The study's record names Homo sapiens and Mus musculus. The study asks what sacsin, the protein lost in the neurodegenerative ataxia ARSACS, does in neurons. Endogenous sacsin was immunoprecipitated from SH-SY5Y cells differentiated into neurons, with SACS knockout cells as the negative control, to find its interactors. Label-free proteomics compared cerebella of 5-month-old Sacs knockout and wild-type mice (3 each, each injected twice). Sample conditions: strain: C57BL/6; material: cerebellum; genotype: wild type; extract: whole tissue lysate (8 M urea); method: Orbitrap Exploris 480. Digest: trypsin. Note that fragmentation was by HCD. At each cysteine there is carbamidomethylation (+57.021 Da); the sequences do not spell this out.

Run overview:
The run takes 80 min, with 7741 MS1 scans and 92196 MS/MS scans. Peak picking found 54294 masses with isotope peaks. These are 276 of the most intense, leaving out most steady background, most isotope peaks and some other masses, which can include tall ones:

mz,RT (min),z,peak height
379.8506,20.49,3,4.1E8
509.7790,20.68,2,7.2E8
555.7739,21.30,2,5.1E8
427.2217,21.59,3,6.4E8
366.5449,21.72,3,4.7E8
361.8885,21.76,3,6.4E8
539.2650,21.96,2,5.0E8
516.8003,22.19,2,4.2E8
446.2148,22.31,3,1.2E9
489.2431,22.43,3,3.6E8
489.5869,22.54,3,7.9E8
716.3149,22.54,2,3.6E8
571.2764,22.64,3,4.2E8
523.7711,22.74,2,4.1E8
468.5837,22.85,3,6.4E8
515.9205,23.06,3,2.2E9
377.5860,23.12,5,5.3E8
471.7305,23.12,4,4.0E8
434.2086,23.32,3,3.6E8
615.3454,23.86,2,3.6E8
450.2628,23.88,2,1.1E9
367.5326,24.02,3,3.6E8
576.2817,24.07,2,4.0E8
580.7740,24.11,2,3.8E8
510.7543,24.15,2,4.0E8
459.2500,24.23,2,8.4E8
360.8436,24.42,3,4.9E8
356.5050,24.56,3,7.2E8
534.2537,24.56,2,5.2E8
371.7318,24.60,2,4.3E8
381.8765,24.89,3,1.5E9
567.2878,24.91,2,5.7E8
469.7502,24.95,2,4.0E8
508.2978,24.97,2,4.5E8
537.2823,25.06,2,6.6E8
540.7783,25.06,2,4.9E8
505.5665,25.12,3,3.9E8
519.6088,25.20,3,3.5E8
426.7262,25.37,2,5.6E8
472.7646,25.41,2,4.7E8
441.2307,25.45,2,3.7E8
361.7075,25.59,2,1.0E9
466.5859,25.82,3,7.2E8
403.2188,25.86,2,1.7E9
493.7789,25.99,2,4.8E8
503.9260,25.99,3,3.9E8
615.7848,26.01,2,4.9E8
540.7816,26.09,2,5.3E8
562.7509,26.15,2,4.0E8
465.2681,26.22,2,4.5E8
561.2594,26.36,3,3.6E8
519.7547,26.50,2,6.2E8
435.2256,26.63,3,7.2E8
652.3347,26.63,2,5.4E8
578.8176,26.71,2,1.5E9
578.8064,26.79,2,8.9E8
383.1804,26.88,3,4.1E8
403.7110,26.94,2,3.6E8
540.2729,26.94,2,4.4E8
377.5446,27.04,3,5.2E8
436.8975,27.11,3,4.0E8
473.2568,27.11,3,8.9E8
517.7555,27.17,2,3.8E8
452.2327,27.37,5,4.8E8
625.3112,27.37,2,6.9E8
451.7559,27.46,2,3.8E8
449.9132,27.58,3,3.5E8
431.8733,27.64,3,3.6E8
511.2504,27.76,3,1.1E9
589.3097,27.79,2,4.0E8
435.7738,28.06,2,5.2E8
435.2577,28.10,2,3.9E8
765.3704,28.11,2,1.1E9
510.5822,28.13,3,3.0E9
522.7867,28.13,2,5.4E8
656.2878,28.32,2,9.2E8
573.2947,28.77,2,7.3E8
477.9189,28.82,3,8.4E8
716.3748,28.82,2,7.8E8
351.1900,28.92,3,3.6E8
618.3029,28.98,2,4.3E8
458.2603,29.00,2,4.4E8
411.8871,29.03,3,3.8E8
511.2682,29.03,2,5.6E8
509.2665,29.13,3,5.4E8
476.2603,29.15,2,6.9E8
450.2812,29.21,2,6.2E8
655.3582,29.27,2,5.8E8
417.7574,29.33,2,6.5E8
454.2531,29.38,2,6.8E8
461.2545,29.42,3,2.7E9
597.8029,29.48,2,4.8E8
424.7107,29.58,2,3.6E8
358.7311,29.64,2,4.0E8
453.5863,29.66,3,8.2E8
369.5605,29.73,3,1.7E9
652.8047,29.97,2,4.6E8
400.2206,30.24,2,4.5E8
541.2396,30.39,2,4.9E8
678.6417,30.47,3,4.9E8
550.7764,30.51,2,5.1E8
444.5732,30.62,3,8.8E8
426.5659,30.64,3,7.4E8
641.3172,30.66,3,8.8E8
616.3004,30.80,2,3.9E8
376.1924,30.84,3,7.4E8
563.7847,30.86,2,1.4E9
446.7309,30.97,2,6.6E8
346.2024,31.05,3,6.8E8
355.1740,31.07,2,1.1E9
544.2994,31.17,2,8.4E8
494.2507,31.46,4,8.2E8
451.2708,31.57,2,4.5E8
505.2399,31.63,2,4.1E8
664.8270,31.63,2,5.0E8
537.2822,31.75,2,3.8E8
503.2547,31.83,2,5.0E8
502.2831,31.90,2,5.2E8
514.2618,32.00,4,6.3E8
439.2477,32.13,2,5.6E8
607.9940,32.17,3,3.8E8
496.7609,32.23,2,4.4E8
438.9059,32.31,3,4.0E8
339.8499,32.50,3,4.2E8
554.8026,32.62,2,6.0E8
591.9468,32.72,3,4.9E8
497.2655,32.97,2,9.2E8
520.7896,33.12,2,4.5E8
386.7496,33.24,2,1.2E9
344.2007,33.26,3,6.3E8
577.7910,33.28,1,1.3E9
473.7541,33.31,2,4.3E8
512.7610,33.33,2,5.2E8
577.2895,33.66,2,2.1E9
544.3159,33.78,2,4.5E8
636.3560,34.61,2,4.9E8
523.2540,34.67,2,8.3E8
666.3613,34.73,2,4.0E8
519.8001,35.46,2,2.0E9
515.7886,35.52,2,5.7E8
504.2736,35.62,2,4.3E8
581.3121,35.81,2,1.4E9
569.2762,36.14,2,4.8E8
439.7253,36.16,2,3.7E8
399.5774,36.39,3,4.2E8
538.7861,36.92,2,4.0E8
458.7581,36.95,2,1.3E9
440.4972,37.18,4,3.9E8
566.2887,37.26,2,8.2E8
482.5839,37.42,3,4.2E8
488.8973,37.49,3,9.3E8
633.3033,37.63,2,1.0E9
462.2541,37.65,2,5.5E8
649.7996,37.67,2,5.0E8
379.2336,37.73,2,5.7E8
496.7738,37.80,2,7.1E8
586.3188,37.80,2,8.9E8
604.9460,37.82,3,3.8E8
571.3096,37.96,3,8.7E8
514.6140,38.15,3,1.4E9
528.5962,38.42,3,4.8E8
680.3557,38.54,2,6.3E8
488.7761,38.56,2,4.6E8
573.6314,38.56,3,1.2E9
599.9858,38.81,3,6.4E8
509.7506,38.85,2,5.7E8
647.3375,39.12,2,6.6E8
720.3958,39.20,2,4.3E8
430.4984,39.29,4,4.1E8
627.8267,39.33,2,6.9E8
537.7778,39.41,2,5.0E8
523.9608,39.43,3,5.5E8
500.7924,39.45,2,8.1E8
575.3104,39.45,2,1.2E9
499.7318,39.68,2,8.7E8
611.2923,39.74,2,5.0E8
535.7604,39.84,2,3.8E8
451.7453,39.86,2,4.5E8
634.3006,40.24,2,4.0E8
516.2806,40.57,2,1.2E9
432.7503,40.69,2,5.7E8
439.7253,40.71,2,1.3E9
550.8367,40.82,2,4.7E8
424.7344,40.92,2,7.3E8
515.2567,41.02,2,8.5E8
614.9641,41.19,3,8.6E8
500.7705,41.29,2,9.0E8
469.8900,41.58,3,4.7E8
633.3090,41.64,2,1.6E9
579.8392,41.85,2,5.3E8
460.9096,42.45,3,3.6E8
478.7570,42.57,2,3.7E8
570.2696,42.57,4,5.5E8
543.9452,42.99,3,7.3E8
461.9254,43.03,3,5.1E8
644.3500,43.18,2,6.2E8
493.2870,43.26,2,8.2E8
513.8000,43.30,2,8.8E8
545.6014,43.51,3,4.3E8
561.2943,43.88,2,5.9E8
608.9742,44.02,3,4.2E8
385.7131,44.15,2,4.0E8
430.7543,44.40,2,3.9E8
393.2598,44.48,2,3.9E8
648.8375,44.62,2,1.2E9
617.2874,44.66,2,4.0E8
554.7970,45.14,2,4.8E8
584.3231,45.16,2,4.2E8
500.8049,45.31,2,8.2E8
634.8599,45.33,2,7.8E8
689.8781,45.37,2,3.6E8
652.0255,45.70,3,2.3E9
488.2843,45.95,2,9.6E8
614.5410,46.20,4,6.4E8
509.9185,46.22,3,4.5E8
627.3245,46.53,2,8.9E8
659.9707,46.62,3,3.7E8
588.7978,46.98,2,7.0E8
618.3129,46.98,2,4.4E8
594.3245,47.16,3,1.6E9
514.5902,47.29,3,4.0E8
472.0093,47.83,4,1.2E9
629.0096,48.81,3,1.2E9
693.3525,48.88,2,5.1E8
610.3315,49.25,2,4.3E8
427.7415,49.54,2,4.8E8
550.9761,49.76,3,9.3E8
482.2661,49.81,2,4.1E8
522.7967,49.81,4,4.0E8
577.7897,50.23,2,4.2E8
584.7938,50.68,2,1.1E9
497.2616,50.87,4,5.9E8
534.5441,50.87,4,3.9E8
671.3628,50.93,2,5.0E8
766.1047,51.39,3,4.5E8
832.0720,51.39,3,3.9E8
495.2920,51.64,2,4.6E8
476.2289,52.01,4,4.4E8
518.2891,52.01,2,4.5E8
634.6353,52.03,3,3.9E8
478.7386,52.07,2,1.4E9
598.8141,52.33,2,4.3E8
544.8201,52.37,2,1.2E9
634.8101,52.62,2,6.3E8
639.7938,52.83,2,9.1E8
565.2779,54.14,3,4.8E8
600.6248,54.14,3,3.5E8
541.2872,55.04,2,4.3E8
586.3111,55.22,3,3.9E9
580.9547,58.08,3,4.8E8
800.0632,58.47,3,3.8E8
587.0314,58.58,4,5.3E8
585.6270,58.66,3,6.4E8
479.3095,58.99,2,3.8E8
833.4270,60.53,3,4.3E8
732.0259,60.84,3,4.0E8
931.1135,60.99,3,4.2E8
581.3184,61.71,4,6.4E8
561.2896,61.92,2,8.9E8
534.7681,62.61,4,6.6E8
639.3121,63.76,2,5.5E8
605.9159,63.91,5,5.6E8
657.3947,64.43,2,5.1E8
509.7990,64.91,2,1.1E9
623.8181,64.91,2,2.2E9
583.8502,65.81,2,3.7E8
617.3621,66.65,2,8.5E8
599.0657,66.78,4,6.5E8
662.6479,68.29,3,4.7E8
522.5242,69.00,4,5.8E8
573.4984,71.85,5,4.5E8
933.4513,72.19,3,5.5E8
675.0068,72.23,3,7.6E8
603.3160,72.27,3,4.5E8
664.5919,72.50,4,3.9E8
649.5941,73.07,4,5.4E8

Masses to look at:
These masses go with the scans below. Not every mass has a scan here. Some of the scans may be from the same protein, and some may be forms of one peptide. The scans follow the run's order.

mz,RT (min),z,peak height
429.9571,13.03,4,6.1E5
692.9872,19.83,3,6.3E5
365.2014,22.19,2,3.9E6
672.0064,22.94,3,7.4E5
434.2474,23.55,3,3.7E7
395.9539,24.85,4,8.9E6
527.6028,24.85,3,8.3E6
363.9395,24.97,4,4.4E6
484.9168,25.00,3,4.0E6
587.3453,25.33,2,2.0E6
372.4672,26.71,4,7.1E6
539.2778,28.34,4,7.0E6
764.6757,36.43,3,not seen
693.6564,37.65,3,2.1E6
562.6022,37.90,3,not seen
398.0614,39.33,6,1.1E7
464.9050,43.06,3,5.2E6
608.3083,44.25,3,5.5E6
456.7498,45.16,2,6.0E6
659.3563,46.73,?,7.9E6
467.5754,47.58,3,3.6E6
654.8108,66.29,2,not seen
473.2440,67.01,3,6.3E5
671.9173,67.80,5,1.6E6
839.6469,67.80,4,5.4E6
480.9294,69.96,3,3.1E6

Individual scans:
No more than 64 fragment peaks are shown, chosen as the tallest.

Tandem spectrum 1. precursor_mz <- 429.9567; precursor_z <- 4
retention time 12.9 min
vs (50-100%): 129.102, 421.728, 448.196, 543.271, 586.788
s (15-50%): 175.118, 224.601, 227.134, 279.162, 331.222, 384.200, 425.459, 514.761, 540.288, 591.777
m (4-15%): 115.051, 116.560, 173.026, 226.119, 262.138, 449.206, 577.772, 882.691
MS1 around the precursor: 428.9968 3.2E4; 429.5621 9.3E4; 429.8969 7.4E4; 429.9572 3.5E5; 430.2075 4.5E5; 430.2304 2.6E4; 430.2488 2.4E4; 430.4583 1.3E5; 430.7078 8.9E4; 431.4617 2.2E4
Interpretation: SRM[Oxidation]GPSGGEGVEPERR, probability 0.99
From: LIM and SH3 domain protein 1 (Lasp1, Q61792)
Assigned peaks: 175.118 is y1 | 331.222 is y2 | 279.162 is y4++ | 421.728 is y7++ | 514.761 is y9++ | 543.271 is y10++ | 586.788 is y11++ | 448.196 is b4 | 224.601 is b4++ | 540.288 is y4-NH3 | 577.772 is y11-H2O++ | 384.200 is b4-CH4SO | 425.459 is parent-H2O++++ | 115.051 is GG internal

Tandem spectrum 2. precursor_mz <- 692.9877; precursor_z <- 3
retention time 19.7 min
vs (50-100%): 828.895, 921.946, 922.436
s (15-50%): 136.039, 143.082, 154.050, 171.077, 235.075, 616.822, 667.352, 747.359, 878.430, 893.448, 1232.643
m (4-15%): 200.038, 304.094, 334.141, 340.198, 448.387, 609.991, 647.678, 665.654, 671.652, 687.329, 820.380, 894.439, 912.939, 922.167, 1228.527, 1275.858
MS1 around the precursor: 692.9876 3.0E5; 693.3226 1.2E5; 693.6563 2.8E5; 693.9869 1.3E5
Interpretation: SM[Oxidation]SVYCTPNKPSRTSMSK, probability 0.90
From: Sarcoplasmic/endoplasmic reticulum calcium ATPase 2 (Atp2a2, O55143)
Assigned peaks: 893.448 is y8 | 1232.643 is y11 | 616.822 is y11++ | 667.352 is y12++ | 747.359 is y13++ | 828.895 is y14++ | 878.430 is y15++ | 921.946 is y16++ | 235.075 is b2 | 820.380 is y14-NH3++ | 912.939 is y16-H2O++ | 171.077 is b2-CH4SO | 304.094 is b3-H2O | 671.652 is parent-CH4SO+++ | 334.141 is M[Oxidation]SV internal | 340.198 is PNK internal

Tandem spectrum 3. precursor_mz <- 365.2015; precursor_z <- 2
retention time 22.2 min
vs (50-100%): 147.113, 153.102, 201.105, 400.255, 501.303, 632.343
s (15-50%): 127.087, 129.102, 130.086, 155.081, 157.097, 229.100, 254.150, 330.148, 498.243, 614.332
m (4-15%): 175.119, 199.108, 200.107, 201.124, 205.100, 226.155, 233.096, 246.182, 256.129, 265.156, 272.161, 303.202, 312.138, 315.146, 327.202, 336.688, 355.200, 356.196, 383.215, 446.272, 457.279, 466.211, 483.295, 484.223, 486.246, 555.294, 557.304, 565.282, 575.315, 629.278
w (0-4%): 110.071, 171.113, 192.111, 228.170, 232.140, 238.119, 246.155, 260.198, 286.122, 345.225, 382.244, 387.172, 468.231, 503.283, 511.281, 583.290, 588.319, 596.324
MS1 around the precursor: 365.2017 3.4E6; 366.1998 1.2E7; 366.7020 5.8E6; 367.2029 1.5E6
Interpretation: PMTPGVK, probability 0.99
From: Sarcoplasmic/endoplasmic reticulum calcium ATPase 2 (Atp2a2, O55143)
Assigned peaks: 147.113 is y1 | 246.182 is y2 | 303.202 is y3 | 400.255 is y4 | 501.303 is y5 | 632.343 is y6 | 229.100 is b2 | 330.148 is b3 | 484.223 is b5 | 583.290 is b6 | 129.102 is y1-H2O | 130.086 is y1-NH3 | 228.170 is y2-H2O | 382.244 is y4-H2O | 483.295 is y5-H2O | 614.332 is y6-H2O | 312.138 is b3-H2O | 466.211 is b5-H2O | 565.282 is b6-H2O | 201.105 is a2 | 555.294 is a6 | 356.196 is parent-H2O++ | 127.087 is PG-CO internal | 155.081 is PG internal | 157.097 is GV internal | 171.113 is TP-CO internal | 199.108 is TP internal | 205.100 is MT-CO internal | 233.096 is MT internal | 238.119 is TPG-H2O internal | 254.150 is PGV internal | 256.129 is TPG internal | 355.200 is TPGV internal | 387.172 is MTPG internal

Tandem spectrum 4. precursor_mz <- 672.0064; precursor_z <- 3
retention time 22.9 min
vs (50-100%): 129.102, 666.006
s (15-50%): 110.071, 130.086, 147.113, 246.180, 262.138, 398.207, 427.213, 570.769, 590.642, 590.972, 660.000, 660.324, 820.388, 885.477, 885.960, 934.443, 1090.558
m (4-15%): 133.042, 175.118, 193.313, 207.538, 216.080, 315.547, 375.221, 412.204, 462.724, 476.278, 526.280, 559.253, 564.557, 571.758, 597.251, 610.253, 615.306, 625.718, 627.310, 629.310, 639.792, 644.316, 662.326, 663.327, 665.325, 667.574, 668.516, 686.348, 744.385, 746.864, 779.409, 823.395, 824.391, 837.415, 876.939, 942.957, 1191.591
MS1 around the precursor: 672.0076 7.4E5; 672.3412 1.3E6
Interpretation: LSREEAHTTDLKEEIDK, probability 0.99
From: Cortactin-binding protein 2 (Cttnbp2, B9EJA2)
Assigned peaks: 147.113 is y1 | 262.138 is y2 | 375.221 is y3 | 1090.558 is y9 | 1191.591 is y10 | 615.306 is b5 | 686.348 is b6 | 823.395 is b7 | 412.204 is b7++ | 462.724 is b8++ | 570.769 is b10++ | 627.310 is b11++ | 820.388 is b14++ | 876.939 is b15++ | 934.443 is b16++ | 129.102 is y1-H2O | 130.086 is y1-NH3 | 744.385 is y6-NH3 | 746.864 is b13-H2O++ | 666.006 is parent-H2O+++ | 110.071 is imm(H)

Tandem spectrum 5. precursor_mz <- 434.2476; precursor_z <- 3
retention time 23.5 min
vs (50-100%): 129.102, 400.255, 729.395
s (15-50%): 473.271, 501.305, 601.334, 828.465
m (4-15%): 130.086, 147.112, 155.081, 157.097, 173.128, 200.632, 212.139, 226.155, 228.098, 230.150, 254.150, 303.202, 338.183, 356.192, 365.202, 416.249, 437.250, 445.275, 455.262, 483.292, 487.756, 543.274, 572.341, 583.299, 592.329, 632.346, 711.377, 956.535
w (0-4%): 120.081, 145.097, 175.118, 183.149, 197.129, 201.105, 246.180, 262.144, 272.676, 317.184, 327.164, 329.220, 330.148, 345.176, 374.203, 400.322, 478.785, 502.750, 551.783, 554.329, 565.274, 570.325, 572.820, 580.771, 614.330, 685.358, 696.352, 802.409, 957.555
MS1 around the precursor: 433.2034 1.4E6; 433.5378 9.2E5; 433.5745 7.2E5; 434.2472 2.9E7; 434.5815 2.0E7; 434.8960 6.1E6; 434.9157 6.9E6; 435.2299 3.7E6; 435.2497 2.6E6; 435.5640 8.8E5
Against scan 3, this peptide measures about 571.33 Da heavier. Recurring here: scan 3's y1, y2, y3, y4, y5 and y6.
Interpretation: VGSTKVPMTPGVK, probability 0.99
From: Sarcoplasmic/endoplasmic reticulum calcium ATPase 2 (Atp2a2, O55143)
Assigned peaks: 147.112 is y1 | 246.180 is y2 | 303.202 is y3 | 400.255 is y4 | 200.632 is y4++ | 501.305 is y5 | 632.346 is y6 | 729.395 is y7 | 365.202 is y7++ | 828.465 is y8 | 478.785 is y9++ | 572.820 is y11++ | 601.334 is y12++ | 157.097 is b2 | 345.176 is b4 | 473.271 is b5 | 572.341 is b6 | 130.086 is y1-NH3 | 483.292 is y5-H2O | 614.330 is y6-H2O | 711.377 is y7-H2O | 356.192 is y7-H2O++ | 592.329 is y12-H2O++ | 327.164 is b4-H2O | 455.262 is b5-H2O | 554.329 is b6-H2O | 129.102 is a2 | 317.184 is a4 | 445.275 is a5 | 155.081 is PG internal | 197.129 is VP internal | 212.139 is TK-H2O internal | 230.150 is TK internal | 254.150 is PGV internal | 329.220 is TKV internal | 330.148 is PMT internal | 374.203 is GSTK internal | 416.249 is STKV internal

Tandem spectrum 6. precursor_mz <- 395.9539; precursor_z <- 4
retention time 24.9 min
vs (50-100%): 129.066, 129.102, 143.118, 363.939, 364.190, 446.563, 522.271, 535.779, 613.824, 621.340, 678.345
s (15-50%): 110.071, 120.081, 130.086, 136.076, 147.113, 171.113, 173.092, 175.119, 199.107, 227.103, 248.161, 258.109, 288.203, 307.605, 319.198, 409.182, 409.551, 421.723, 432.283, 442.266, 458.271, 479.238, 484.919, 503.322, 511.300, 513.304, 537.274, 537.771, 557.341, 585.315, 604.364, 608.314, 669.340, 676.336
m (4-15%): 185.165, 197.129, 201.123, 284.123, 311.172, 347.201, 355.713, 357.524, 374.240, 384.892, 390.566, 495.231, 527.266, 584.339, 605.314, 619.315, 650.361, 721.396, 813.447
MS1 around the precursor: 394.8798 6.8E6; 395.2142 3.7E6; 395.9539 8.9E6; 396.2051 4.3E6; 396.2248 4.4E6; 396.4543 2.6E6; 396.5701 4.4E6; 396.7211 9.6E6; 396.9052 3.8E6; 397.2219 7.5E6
Interpretation: GAPEGVIDRCTHIR, probability 0.99
From: Sarcoplasmic/endoplasmic reticulum calcium ATPase 2 (Atp2a2, O55143)
Assigned peaks: 175.119 is y1 | 288.203 is y2 | 421.723 is y6++ | 479.238 is y7++ | 535.779 is y8++ | 357.524 is y8+++ | 585.315 is y9++ | 613.824 is y10++ | 409.551 is y10+++ | 678.345 is y11++ | 484.919 is y12+++ | 363.939 is y12++++ | 129.066 is b2 | 527.266 is y8-NH3++ | 605.314 is y10-NH3++ | 669.340 is y11-H2O++ | 284.123 is PEG internal | 110.071 is imm(H) | 364.190 is y12++++ M+1
Probable co-eluting peptide: KLEAAATALATK, 3+, precursor 396.57. Ions: 147.113 is y1 | 248.161 is y2 | 319.198 is y3 | 432.283 is y4 | 442.266 is b4 | 503.322 is y5 | 513.304 is b5 | 584.339 is b6 | 604.364 is y6

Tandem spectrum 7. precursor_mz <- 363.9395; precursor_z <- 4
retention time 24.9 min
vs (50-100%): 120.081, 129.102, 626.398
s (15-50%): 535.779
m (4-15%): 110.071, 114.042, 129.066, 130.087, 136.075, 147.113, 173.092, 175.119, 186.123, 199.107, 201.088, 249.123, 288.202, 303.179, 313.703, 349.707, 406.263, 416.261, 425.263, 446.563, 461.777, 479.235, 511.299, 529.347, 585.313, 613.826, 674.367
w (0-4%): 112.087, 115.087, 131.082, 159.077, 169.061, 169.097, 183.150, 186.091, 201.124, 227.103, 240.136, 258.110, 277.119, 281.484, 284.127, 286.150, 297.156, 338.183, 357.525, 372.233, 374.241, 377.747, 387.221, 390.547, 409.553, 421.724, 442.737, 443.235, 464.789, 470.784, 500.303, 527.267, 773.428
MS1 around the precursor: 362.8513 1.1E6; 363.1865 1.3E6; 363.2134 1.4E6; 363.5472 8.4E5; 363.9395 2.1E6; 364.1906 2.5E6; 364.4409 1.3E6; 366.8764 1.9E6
Against scan 6, this peptide measures about 128.06 Da lighter. Recurring here: that scan's y2, y6++, y7++, y8++, y8+++, y9++, y10++ and y10+++.
Interpretation: PEGVIDRCTHIR, probability 0.99
From: Sarcoplasmic/endoplasmic reticulum calcium ATPase 2 (Atp2a2, O55143)
Assigned peaks: 175.119 is y1 | 288.202 is y2 | 425.263 is y3 | 421.724 is y6++ | 281.484 is y6+++ | 479.235 is y7++ | 535.779 is y8++ | 357.525 is y8+++ | 585.313 is y9++ | 390.547 is y9+++ | 613.826 is y10++ | 409.553 is y10+++ | 227.103 is b2 | 284.127 is b3 | 527.267 is y8-NH3++ | 199.107 is a2 | 110.071 is imm(H) | 112.087 is imm(R-NH3)

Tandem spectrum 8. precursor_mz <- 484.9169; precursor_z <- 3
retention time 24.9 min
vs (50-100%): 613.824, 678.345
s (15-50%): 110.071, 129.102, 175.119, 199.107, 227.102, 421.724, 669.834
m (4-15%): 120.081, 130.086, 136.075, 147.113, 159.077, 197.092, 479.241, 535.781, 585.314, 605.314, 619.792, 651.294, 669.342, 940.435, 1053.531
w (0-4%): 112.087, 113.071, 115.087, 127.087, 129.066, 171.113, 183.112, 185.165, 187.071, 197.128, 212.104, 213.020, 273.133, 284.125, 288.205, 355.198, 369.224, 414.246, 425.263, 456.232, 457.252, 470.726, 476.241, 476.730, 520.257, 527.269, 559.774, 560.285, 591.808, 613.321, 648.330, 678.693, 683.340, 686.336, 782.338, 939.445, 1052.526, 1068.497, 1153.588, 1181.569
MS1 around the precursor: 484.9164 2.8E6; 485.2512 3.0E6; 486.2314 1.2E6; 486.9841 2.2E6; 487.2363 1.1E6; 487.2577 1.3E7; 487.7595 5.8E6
Same neutral mass as scan 7, in a different charge state and at about the same time. Shared peaks include that scan's y1, y2, y3, y6++, y7++, y8++, y9++ and y10++.
Interpretation: PEGVIDRCTHIR, probability 0.99
From: Sarcoplasmic/endoplasmic reticulum calcium ATPase 2 (Atp2a2, O55143)
Assigned peaks: 175.119 is y1 | 288.205 is y2 | 425.263 is y3 | 686.336 is y5 | 421.724 is y6++ | 479.241 is y7++ | 535.781 is y8++ | 585.314 is y9++ | 613.824 is y10++ | 678.345 is y11++ | 227.102 is b2 | 284.125 is b3 | 940.435 is y7-NH3 | 470.726 is y7-NH3++ | 1053.531 is y8-NH3 | 527.269 is y8-NH3++ | 605.314 is y10-NH3++ | 669.342 is y11-H2O++ | 669.834 is y11-NH3++ | 199.107 is a2 | 159.077 is EG-CO internal | 187.071 is EG internal | 110.071 is imm(H) | 112.087 is imm(R-NH3)

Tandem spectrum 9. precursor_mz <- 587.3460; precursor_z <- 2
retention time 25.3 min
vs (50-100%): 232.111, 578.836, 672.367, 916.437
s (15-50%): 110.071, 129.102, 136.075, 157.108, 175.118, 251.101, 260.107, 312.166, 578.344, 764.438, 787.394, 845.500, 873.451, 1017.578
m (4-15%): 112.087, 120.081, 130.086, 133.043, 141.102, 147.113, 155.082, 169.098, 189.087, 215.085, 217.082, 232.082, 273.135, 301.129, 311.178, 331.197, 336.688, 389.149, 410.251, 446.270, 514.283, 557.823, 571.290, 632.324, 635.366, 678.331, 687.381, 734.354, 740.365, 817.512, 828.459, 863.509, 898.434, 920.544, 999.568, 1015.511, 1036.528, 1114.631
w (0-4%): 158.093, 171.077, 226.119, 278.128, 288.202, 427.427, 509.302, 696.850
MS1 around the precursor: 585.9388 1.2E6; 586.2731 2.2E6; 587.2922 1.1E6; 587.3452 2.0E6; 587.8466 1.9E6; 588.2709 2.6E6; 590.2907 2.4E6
Interpretation: RPGVPGAPLPGR, probability 0.99
From: Disco-interacting protein 2 homolog B (Dip2b, Q3UH60)
Assigned peaks: 175.118 is y1 | 764.438 is y8 | 863.509 is y9 | 920.544 is y10 | 1017.578 is y11 | 509.302 is y11++ | 311.178 is b3 | 410.251 is b4 | 635.366 is b7 | 845.500 is b9 | 999.568 is b11 | 157.108 is y1-H2O | 158.093 is y1-NH3 | 312.166 is y3-NH3 | 828.459 is b9-NH3 | 578.344 is parent-H2O++ | 578.836 is parent-NH3++ | 226.119 is PGA internal | 112.087 is imm(R-NH3)
Probable co-eluting peptide: CVEDPETGLR, 2+, precursor 588.27. Ions: 260.107 is b2 | 288.202 is y2 | 389.149 is b3 | 446.270 is y4 | 672.367 is y6 | 787.394 is y7 | 916.437 is y8 | 1015.511 is y9

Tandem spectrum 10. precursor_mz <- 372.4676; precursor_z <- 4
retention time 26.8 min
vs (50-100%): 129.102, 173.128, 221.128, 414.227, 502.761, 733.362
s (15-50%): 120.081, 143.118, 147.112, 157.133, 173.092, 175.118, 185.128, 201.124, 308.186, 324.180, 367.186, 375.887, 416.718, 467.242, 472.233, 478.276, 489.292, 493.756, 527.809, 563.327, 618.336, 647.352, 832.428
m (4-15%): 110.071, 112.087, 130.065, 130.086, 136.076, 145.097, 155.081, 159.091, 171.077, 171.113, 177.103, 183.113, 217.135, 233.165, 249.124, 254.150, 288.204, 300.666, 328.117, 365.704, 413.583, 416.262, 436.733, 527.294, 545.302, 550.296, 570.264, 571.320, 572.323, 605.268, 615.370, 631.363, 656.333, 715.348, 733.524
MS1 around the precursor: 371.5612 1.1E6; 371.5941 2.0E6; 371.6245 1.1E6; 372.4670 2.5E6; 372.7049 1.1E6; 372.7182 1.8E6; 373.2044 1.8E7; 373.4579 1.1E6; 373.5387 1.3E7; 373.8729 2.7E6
Interpretation: TFLAVKPDGVQRR, probability 0.99
From: Nucleoside diphosphate kinase 3 (Nme3, Q9WV85)
Assigned peaks: 175.118 is y1 | 615.370 is y5 | 308.186 is y5++ | 365.704 is y6++ | 414.227 is y7++ | 478.276 is y8++ | 527.809 is y9++ | 563.327 is y10++ | 375.887 is y10+++ | 413.583 is y11+++ | 249.124 is b2 | 221.128 is a2 | 112.087 is imm(R-NH3) | 120.081 is imm(F)
Probable co-eluting peptide: LATVDEWRK, 3+, precursor 373.20. Ions: 147.112 is y1 | 185.128 is b2 | 489.292 is y3 | 618.336 is y4 | 733.362 is y5 | 832.428 is y6

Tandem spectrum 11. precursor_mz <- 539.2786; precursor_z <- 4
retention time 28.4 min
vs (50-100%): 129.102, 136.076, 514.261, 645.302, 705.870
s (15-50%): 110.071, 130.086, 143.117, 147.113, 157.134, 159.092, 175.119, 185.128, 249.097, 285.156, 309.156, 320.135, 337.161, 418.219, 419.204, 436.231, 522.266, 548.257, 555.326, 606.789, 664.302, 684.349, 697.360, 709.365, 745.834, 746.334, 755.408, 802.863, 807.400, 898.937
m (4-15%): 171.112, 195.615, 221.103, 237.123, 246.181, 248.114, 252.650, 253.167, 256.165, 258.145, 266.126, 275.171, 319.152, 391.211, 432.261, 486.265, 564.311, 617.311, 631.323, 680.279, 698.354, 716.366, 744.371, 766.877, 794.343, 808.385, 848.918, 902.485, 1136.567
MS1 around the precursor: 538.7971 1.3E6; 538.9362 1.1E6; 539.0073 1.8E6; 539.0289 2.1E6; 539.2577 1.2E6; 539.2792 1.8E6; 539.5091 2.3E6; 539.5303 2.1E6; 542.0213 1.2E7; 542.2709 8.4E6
Interpretation: IRDEMVAT[Dehydrated]EQERTPLQQK, probability 0.25 / IRDEMVATE[Dehydrated]QERTPLQQK, probability 0.10
From: Sarcoplasmic/endoplasmic reticulum calcium ATPase 2 (Atp2a2, O55143), if the peptide is right
Assigned peaks (first sequence): 147.113 is y1 | 275.171 is y2 | 564.311 is y9++ | 705.870 is y12++ | 755.408 is y13++ | 514.261 is b4 | 645.302 is b5 | 744.371 is b6 | 129.102 is y1-H2O | 130.086 is y1-NH3 | 258.145 is y2-NH3 | 697.360 is y12-NH3++ | 253.167 is b2-NH3 | 486.265 is a4 | 617.311 is a5

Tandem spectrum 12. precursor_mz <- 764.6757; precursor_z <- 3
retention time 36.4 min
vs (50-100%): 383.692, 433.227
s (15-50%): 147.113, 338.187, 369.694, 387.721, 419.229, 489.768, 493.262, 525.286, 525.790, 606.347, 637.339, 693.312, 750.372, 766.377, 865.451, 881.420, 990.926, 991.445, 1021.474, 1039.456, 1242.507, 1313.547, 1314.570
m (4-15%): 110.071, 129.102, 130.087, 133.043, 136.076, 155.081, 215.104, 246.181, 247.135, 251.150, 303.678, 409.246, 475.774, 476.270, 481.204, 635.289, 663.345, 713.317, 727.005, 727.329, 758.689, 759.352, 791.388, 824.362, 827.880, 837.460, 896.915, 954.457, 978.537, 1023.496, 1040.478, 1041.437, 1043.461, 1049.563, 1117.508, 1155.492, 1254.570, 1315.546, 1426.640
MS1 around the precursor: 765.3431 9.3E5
Interpretation: [Acetyl]-ATPGMSWQHHYYGSSTSGPAK, probability 0.90
From: Family with sequence similarity 184, member A (Fam184a, E9PW83)
Assigned peaks: 147.113 is y1 | 791.388 is y9 | 954.457 is y10 | 1117.508 is y11 | 1254.570 is y12 | 896.915 is y16++ | 990.926 is y18++ | 1039.456 is y19++ | 693.312 is y19+++ | 215.104 is b2 | 129.102 is y1-H2O | 130.087 is y1-NH3 | 110.071 is imm(H) | 136.076 is imm(Y)
Probable co-eluting peptide: RQAHLCVLASNCDEPMYVK, 3+, precursor 764.36. Ions: 246.181 is y2 | 409.246 is y3 | 493.262 is b4 | 606.347 is b5 | 637.339 is y5 | 766.377 is b6 | 1041.437 is y8 | 1049.563 is b9 | 1242.507 is y10 | 1313.547 is y11 | 1426.640 is y12

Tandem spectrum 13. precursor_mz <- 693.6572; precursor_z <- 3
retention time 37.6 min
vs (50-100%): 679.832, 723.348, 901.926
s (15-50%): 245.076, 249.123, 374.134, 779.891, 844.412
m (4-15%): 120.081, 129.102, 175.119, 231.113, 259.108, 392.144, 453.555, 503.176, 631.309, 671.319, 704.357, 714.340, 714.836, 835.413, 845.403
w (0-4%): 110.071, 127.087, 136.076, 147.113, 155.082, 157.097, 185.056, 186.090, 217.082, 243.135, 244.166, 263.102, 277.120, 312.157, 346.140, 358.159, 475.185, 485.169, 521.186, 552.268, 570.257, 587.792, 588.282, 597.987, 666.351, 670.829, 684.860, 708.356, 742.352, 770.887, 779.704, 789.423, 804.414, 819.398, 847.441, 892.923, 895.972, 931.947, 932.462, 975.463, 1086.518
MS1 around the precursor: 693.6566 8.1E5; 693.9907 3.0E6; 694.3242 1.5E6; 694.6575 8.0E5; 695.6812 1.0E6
Interpretation: EFDELSPSAQRDACLNAR, probability 0.99
From: Sarcoplasmic/endoplasmic reticulum calcium ATPase 2 (Atp2a2, O55143)
Assigned peaks: 175.119 is y1 | 704.357 is y6 | 975.463 is y8 | 552.268 is y9++ | 587.792 is y10++ | 631.309 is y11++ | 679.832 is y12++ | 723.348 is y13++ | 779.891 is y14++ | 844.412 is y15++ | 901.926 is y16++ | 277.120 is b2 | 392.144 is b3 | 521.186 is b4 | 1086.518 is y9-NH3 | 670.829 is y12-H2O++ | 671.319 is y12-NH3++ | 714.340 is y13-H2O++ | 770.887 is y14-H2O++ | 835.413 is y15-H2O++ | 892.923 is y16-H2O++ | 259.108 is b2-H2O | 374.134 is b3-H2O | 503.176 is b4-H2O | 249.123 is a2 | 217.082 is DE-CO internal | 243.135 is EL internal | 245.076 is DE internal | 263.102 is FD internal | 358.159 is DEL internal | 120.081 is imm(F) | 714.836 is y13-H2O++ M+1

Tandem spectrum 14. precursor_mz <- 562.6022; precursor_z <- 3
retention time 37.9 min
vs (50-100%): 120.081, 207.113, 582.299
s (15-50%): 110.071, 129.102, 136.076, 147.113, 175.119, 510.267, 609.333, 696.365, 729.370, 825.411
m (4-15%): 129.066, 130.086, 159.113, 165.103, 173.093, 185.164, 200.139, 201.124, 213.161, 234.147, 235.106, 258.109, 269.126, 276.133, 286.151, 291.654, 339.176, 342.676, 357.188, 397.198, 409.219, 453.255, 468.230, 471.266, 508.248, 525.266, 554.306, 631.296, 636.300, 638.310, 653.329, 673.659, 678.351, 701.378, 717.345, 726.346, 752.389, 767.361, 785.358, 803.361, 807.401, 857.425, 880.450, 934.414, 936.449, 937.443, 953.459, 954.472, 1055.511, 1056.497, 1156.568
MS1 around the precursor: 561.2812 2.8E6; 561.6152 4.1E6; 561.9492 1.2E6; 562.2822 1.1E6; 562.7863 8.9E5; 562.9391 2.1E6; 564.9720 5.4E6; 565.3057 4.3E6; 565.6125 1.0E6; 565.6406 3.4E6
Interpretation: SFASHTATMVQQYSK, probability 0.98
From: Nuclear receptor coactivator 7 (Ncoa7, Q6DFV7)
Assigned peaks: 147.113 is y1 | 234.147 is y2 | 525.266 is y4 | 653.329 is y5 | 752.389 is y6 | 1055.511 is y9 | 1156.568 is y10 | 726.346 is y13++ | 235.106 is b2 | 803.361 is b8 | 934.414 is b9 | 129.102 is y1-H2O | 130.086 is y1-NH3 | 508.248 is y4-NH3 | 636.300 is y5-NH3 | 638.310 is y11-H2O++ | 717.345 is y13-H2O++ | 785.358 is b8-H2O | 207.113 is a2 | 110.071 is imm(H) | 120.081 is imm(F) | 136.076 is imm(Y)
Probable co-eluting peptide: ERAPQFQESVTSFR, 3+, precursor 561.28. Ions: 175.119 is y1 | 286.151 is b2 | 357.188 is b3 | 409.219 is y3 | 510.267 is y4 | 582.299 is b5 | 609.333 is y5 | 696.365 is y6 | 729.370 is b6 | 825.411 is y7 | 857.425 is b7

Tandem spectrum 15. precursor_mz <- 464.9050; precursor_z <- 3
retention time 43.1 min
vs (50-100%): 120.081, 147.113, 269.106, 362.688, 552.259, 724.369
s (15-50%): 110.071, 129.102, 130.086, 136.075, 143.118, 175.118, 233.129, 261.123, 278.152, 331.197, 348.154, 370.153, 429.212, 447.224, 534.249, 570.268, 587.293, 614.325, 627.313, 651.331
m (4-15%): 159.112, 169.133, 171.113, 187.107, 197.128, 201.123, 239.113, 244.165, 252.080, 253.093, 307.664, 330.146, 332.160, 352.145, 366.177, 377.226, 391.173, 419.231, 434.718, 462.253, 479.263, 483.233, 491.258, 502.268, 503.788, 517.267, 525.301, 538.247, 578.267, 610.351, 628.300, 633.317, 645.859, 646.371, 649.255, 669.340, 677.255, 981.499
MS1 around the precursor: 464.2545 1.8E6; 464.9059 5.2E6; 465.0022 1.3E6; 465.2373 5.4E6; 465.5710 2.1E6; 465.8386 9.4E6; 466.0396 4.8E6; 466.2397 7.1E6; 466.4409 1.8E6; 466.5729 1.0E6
Interpretation: MHTISVPYSVMK, probability 0.99
From: Disco-interacting protein 2 homolog B (Dip2b, Q3UH60)
Assigned peaks: 147.113 is y1 | 278.152 is y2 | 377.226 is y3 | 627.313 is y5 | 724.369 is y6 | 362.688 is y6++ | 269.106 is b2 | 370.153 is b3 | 483.233 is b4 | 570.268 is b5 | 669.340 is b6 | 129.102 is y1-H2O | 130.086 is y1-NH3 | 261.123 is y2-NH3 | 447.224 is y4-NH3 | 352.145 is b3-H2O | 552.259 is b5-H2O | 651.331 is b6-H2O | 159.112 is SV-CO internal | 169.133 is VP-CO internal | 187.107 is SV internal | 197.128 is VP internal | 201.123 is IS internal | 239.113 is HT internal | 330.146 is PYS-H2O internal | 348.154 is PYS internal | 578.267 is PYSVM internal | 110.071 is imm(H) | 136.075 is imm(Y)

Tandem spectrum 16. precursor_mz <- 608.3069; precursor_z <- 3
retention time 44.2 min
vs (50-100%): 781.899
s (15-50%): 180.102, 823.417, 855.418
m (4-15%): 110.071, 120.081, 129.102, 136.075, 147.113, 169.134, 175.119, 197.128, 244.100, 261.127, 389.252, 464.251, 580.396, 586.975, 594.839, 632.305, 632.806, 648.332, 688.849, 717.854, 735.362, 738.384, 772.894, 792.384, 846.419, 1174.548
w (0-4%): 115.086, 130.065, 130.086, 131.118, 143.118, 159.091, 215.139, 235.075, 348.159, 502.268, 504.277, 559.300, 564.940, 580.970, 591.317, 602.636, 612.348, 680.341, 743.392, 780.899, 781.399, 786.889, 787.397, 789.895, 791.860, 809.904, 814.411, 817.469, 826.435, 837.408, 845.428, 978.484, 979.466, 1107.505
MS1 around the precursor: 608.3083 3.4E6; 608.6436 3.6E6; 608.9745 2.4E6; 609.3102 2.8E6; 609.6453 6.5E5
Interpretation: IM[Oxidation]SVIREWGSGSDTLR, probability 0.99
From: Sarcoplasmic/endoplasmic reticulum calcium ATPase 2 (Atp2a2, O55143)
Assigned peaks: 175.119 is y1 | 389.252 is y3 | 504.277 is y4 | 648.332 is y6 | 735.362 is y7 | 792.384 is y8 | 1107.505 is y10 | 632.305 is y11++ | 688.849 is y12++ | 738.384 is y13++ | 781.899 is y14++ | 855.418 is y15++ | 261.127 is b2 | 348.159 is b3 | 680.341 is y12-NH3++ | 772.894 is y14-H2O++ | 823.417 is y15-CH4SO++ | 846.419 is y15-H2O++ | 197.128 is b2-CH4SO | 586.975 is parent-CH4SO+++ | 602.636 is parent-NH3+++ | 215.139 is TL internal | 235.075 is M[Oxidation]S internal | 159.091 is imm(W) | 632.806 is y11++ M+1

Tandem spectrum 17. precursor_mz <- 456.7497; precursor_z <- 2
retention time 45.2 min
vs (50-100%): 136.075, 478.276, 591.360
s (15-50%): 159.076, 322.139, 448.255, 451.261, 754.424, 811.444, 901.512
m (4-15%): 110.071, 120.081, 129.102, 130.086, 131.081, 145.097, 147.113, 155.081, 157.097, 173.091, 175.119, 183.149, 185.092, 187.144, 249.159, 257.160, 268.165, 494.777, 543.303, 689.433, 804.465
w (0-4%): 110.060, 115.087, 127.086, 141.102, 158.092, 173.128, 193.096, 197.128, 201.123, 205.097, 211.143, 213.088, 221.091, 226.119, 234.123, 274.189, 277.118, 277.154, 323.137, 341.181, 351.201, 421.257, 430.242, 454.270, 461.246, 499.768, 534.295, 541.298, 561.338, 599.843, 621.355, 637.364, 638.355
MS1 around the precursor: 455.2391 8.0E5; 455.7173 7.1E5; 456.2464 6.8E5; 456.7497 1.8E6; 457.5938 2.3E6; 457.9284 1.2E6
Interpretation: TGYLGFVR, probability 0.99
From: Disco-interacting protein 2 homolog B (Dip2b, Q3UH60)
Assigned peaks: 175.119 is y1 | 274.189 is y2 | 421.257 is y3 | 478.276 is y4 | 591.360 is y5 | 754.424 is y6 | 811.444 is y7 | 159.076 is b2 | 322.139 is b3 | 158.092 is y1-NH3 | 257.160 is y2-NH3 | 461.246 is y4-NH3 | 131.081 is a2 | 193.096 is GY-CO internal | 205.097 is GF internal | 221.091 is GY internal | 249.159 is YL-CO internal | 277.154 is YL internal | 120.081 is imm(F) | 136.075 is imm(Y)
Probable co-eluting peptide: ATLPSPDKLPGFK, 3+, precursor 457.59. Ions: 147.113 is y1 | 173.091 is b2 | 351.201 is y3 | 448.255 is y4 | 561.338 is y5 | 689.433 is y6 | 804.465 is y7 | 901.512 is y8

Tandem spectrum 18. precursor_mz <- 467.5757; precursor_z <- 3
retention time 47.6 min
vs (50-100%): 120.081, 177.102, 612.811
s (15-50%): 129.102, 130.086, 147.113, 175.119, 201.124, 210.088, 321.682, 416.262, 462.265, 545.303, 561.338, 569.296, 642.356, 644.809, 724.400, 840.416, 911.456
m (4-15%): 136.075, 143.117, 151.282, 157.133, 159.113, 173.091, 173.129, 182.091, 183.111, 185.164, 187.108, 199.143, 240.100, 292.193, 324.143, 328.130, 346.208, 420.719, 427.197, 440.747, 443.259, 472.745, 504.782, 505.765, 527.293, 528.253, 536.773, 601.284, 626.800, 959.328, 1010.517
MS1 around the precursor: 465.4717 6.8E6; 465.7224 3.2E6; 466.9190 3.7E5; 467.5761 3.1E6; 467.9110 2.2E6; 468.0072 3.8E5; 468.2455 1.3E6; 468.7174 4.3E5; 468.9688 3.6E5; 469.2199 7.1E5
Interpretation: GFSVVADT[Dehydrated]PELQR, probability 0.60 / GFSVVAD[Dehydrated]TPELQR, probability 0.25
From: LIM and SH3 domain protein 1 (Lasp1, Q61792)
Assigned peaks (first sequence): 175.119 is y1 | 416.262 is y3 | 545.303 is y4 | 642.356 is y5 | 321.682 is y5++ | 840.416 is y7 | 420.719 is y7++ | 911.456 is y8 | 1010.517 is y9 | 505.765 is y9++ | 527.293 is y4-H2O | 177.102 is a2 | 120.081 is imm(F)

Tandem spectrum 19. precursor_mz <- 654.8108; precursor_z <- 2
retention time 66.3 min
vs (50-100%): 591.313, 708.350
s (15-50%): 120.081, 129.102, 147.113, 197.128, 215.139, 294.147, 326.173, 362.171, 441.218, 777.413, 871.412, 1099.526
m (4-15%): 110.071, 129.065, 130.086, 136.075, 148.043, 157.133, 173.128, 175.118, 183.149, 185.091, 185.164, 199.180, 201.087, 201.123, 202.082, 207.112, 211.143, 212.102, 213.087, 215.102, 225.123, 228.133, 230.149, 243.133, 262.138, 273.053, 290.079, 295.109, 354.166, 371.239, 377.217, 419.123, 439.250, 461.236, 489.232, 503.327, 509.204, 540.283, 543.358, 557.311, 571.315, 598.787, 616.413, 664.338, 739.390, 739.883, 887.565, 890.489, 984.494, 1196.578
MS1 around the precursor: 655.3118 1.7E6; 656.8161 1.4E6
Interpretation: no confident match

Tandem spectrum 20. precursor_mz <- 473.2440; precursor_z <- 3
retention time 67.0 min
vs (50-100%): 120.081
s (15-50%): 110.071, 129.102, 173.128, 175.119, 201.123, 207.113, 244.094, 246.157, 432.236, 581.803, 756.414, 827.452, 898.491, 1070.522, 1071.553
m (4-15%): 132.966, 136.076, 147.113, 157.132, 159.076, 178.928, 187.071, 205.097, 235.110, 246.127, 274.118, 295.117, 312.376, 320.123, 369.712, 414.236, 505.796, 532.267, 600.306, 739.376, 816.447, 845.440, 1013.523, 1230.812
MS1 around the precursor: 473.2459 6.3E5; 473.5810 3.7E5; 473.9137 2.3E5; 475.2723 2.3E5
Interpretation: LSFGDAAQT[Dehydrated]LWAR, probability 0.85
From: Disco-interacting protein 2 homolog B (Dip2b, Q3UH60)
Assigned peaks: 175.119 is y1 | 246.157 is y2 | 432.236 is y3 | 756.414 is y6 | 827.452 is y7 | 898.491 is y8 | 1013.523 is y9 | 201.123 is b2 | 600.306 is y11-H2O++ | 173.128 is a2 | 159.076 is DA-CO internal | 187.071 is DA internal | 205.097 is FG internal | 207.113 is SF-CO internal | 235.110 is SF internal | 244.094 is GDA internal | 320.123 is FGD internal | 120.081 is imm(F)

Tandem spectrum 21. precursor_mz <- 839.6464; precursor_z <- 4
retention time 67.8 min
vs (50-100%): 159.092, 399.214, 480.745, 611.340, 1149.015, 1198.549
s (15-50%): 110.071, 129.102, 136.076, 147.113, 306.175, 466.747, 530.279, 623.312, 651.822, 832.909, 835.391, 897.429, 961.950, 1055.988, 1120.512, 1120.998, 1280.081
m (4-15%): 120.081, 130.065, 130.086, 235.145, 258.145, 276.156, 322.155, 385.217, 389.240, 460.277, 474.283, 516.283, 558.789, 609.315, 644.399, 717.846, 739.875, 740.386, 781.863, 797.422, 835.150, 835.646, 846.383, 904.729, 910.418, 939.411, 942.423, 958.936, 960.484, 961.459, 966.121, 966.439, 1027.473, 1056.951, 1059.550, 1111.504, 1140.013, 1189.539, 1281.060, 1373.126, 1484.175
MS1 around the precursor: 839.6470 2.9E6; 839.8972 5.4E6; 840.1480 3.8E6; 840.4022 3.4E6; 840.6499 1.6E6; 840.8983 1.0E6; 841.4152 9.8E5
Interpretation: RAFVHWYVGEGMEEGEFSEAREDLAALEK, probability 0.99
From: Tubulin alpha-3 chain (Tuba3a, P05214) (or a close relative)
Assigned peaks: 147.113 is y1 | 276.156 is y2 | 389.240 is y3 | 460.277 is y4 | 644.399 is y6 | 739.875 is y13++ | 832.909 is y15++ | 897.429 is y16++ | 961.950 is y17++ | 1027.473 is y18++ | 1055.988 is y19++ | 1120.512 is y20++ | 1149.015 is y21++ | 1198.549 is y22++ | 1280.081 is y23++ | 1373.126 is y24++ | 474.283 is b4 | 611.340 is b5 | 306.175 is b5++ | 797.422 is b6 | 399.214 is b6++ | 960.484 is b7 | 480.745 is b7++ | 1059.550 is b8 | 530.279 is b8++ | 558.789 is b9++ | 623.312 is b10++ | 651.822 is b11++ | 781.863 is b13++ | 846.383 is b14++ | 939.411 is b16++ | 1120.998 is b19++ | 904.729 is b23+++ | 942.423 is b24+++ | 1484.175 is b26++ | 129.102 is y1-H2O | 130.086 is y1-NH3 | 258.145 is y2-H2O | 1111.504 is y20-H2O++ | 1140.013 is y21-H2O++ | 1189.539 is y22-H2O++ | 835.150 is parent-H2O++++ | 835.391 is parent-NH3++++ | 110.071 is imm(H) | 120.081 is imm(F) | 136.076 is imm(Y) | 159.092 is imm(W) | 835.646 is parent-NH3++++ M+1

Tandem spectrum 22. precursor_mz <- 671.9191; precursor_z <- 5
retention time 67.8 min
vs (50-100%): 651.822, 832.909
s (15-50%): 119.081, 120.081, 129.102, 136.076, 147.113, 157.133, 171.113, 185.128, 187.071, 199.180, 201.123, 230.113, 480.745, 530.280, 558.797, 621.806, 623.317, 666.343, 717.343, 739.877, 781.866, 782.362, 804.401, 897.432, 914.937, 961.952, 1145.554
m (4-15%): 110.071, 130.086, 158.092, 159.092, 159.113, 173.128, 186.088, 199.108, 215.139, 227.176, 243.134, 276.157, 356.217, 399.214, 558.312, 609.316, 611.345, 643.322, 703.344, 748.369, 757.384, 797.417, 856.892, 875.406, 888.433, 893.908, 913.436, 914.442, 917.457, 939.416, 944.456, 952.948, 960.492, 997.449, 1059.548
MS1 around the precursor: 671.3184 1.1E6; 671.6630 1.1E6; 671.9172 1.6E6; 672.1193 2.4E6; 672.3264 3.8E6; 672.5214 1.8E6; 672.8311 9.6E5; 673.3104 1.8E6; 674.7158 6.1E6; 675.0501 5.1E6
The same neutral mass as scan 21, in a different charge state and at about the same time. Shared peaks include that scan's b13++, b16++, y1, y2, y13++, y15++, y16++ and y17++.
Interpretation: RAFVHWYVGEGMEEGEFSEAREDLAALEK, probability 0.99
From: Tubulin alpha-3 chain (Tuba3a, P05214) (or a close relative)
Assigned peaks: 147.113 is y1 | 276.157 is y2 | 558.312 is y10++ | 666.343 is y12++ | 739.877 is y13++ | 804.401 is y14++ | 832.909 is y15++ | 897.432 is y16++ | 961.952 is y17++ | 611.345 is b5 | 797.417 is b6 | 399.214 is b6++ | 960.492 is b7 | 480.745 is b7++ | 1059.548 is b8 | 530.280 is b8++ | 558.797 is b9++ | 623.317 is b10++ | 651.822 is b11++ | 717.343 is b12++ | 781.866 is b13++ | 939.416 is b16++ | 129.102 is y1-H2O | 130.086 is y1-NH3 | 888.433 is y16-H2O++ | 952.948 is y17-H2O++ | 157.133 is LA-CO internal | 185.128 is LA internal | 187.071 is GE internal | 215.139 is LE-CO internal | 243.134 is LE internal | 110.071 is imm(H) | 120.081 is imm(F) | 136.076 is imm(Y) | 159.092 is imm(W) | 782.362 is b13++ M+1

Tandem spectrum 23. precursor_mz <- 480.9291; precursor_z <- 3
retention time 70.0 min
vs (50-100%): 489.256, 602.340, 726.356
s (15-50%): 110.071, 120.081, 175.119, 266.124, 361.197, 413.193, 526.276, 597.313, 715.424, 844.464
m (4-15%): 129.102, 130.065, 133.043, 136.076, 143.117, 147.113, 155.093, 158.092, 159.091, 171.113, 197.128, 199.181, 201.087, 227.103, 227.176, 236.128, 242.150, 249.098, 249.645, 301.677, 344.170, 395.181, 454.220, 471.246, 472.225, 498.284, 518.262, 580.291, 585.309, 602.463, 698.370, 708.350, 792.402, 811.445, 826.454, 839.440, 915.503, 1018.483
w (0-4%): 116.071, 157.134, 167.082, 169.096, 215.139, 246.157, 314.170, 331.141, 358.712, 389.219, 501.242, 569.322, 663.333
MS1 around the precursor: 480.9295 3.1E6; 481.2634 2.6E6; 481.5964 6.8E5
Interpretation: HQFLAEILQWR, probability 0.99
From: Disco-interacting protein 2 homolog B (Dip2b, Q3UH60)
Assigned peaks: 175.119 is y1 | 361.197 is y2 | 489.256 is y3 | 602.340 is y4 | 301.677 is y4++ | 715.424 is y5 | 844.464 is y6 | 915.503 is y7 | 266.124 is b2 | 413.193 is b3 | 526.276 is b4 | 597.313 is b5 | 726.356 is b6 | 839.440 is b7 | 158.092 is y1-NH3 | 344.170 is y2-NH3 | 471.246 is y3-H2O | 472.225 is y3-NH3 | 585.309 is y4-NH3 | 826.454 is y6-H2O | 249.098 is b2-NH3 | 395.181 is b3-H2O | 580.291 is b5-NH3 | 708.350 is b6-H2O | 498.284 is a4 | 569.322 is a5 | 811.445 is a7 | 199.181 is IL-CO internal | 201.087 is AE internal | 227.176 is IL internal | 242.150 is LQ internal | 314.170 is LAE internal | 389.219 is QFL internal | 110.071 is imm(H) | 120.081 is imm(F) | 159.091 is imm(W)

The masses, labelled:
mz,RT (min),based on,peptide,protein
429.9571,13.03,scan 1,SRM[Oxidation]GPSGGEGVEPERR,Lasp1
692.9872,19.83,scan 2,SM[Oxidation]SVYCTPNKPSRTSMSK,Atp2a2
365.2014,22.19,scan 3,PMTPGVK,Atp2a2
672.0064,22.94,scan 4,LSREEAHTTDLKEEIDK,Cttnbp2
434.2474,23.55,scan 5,VGSTKVPMTPGVK,Atp2a2
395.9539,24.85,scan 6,GAPEGVIDRCTHIR,Atp2a2
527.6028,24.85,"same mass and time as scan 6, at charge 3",GAPEGVIDRCTHIR,Atp2a2
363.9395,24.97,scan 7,PEGVIDRCTHIR,Atp2a2
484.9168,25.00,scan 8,PEGVIDRCTHIR,Atp2a2
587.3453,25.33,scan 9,RPGVPGAPLPGR,Dip2b
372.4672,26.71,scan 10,TFLAVKPDGVQRR,Nme3
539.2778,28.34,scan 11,IRDEMVAT[Dehydrated]EQERTPLQQK (only a guess),"Atp2a2, if the peptide is right"
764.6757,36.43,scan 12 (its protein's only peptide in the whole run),[Acetyl]-ATPGMSWQHHYYGSSTSGPAK,Fam184a (rests on one peptide)
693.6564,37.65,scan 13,EFDELSPSAQRDACLNAR,Atp2a2
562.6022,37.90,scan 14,SFASHTATMVQQYSK,Ncoa7
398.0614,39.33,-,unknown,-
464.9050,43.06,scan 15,MHTISVPYSVMK,Dip2b
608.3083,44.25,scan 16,IM[Oxidation]SVIREWGSGSDTLR,Atp2a2
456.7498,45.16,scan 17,TGYLGFVR,Dip2b
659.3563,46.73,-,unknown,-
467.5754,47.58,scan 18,GFSVVADT[Dehydrated]PELQR (site uncertain),Lasp1
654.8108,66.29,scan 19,unknown,-
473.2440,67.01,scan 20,LSFGDAAQT[Dehydrated]LWAR,Dip2b
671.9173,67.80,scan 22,RAFVHWYVGEGMEEGEFSEAREDLAALEK,Tuba3a (or a close relative)
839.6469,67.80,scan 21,RAFVHWYVGEGMEEGEFSEAREDLAALEK,Tuba3a (or a close relative)
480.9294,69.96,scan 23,HQFLAEILQWR,Dip2b

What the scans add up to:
- Scans 1 and 18: 2 peptides of LIM and SH3 domain protein 1 (Lasp1, Q61792). These scans cover residues 97-109 and 129-144 of its 263 residues.
- Scans 2, 3, 5, 6, 7, 8, 13 and 16: 7 peptides of Sarcoplasmic/endoplasmic reticulum calcium ATPase 2 (Atp2a2, O55143). These scans cover residues 493-510, 515-541, 544-559 and 656-673 of its 1044 residues. Scan 11 may belong here too.
- Scans 9, 15, 17, 20 and 23: 5 peptides of Disco-interacting protein 2 homolog B (Dip2b, Q3UH60). These scans cover residues 577-588, 681-692, 986-996 and 1420-1440 of its 1574 residues.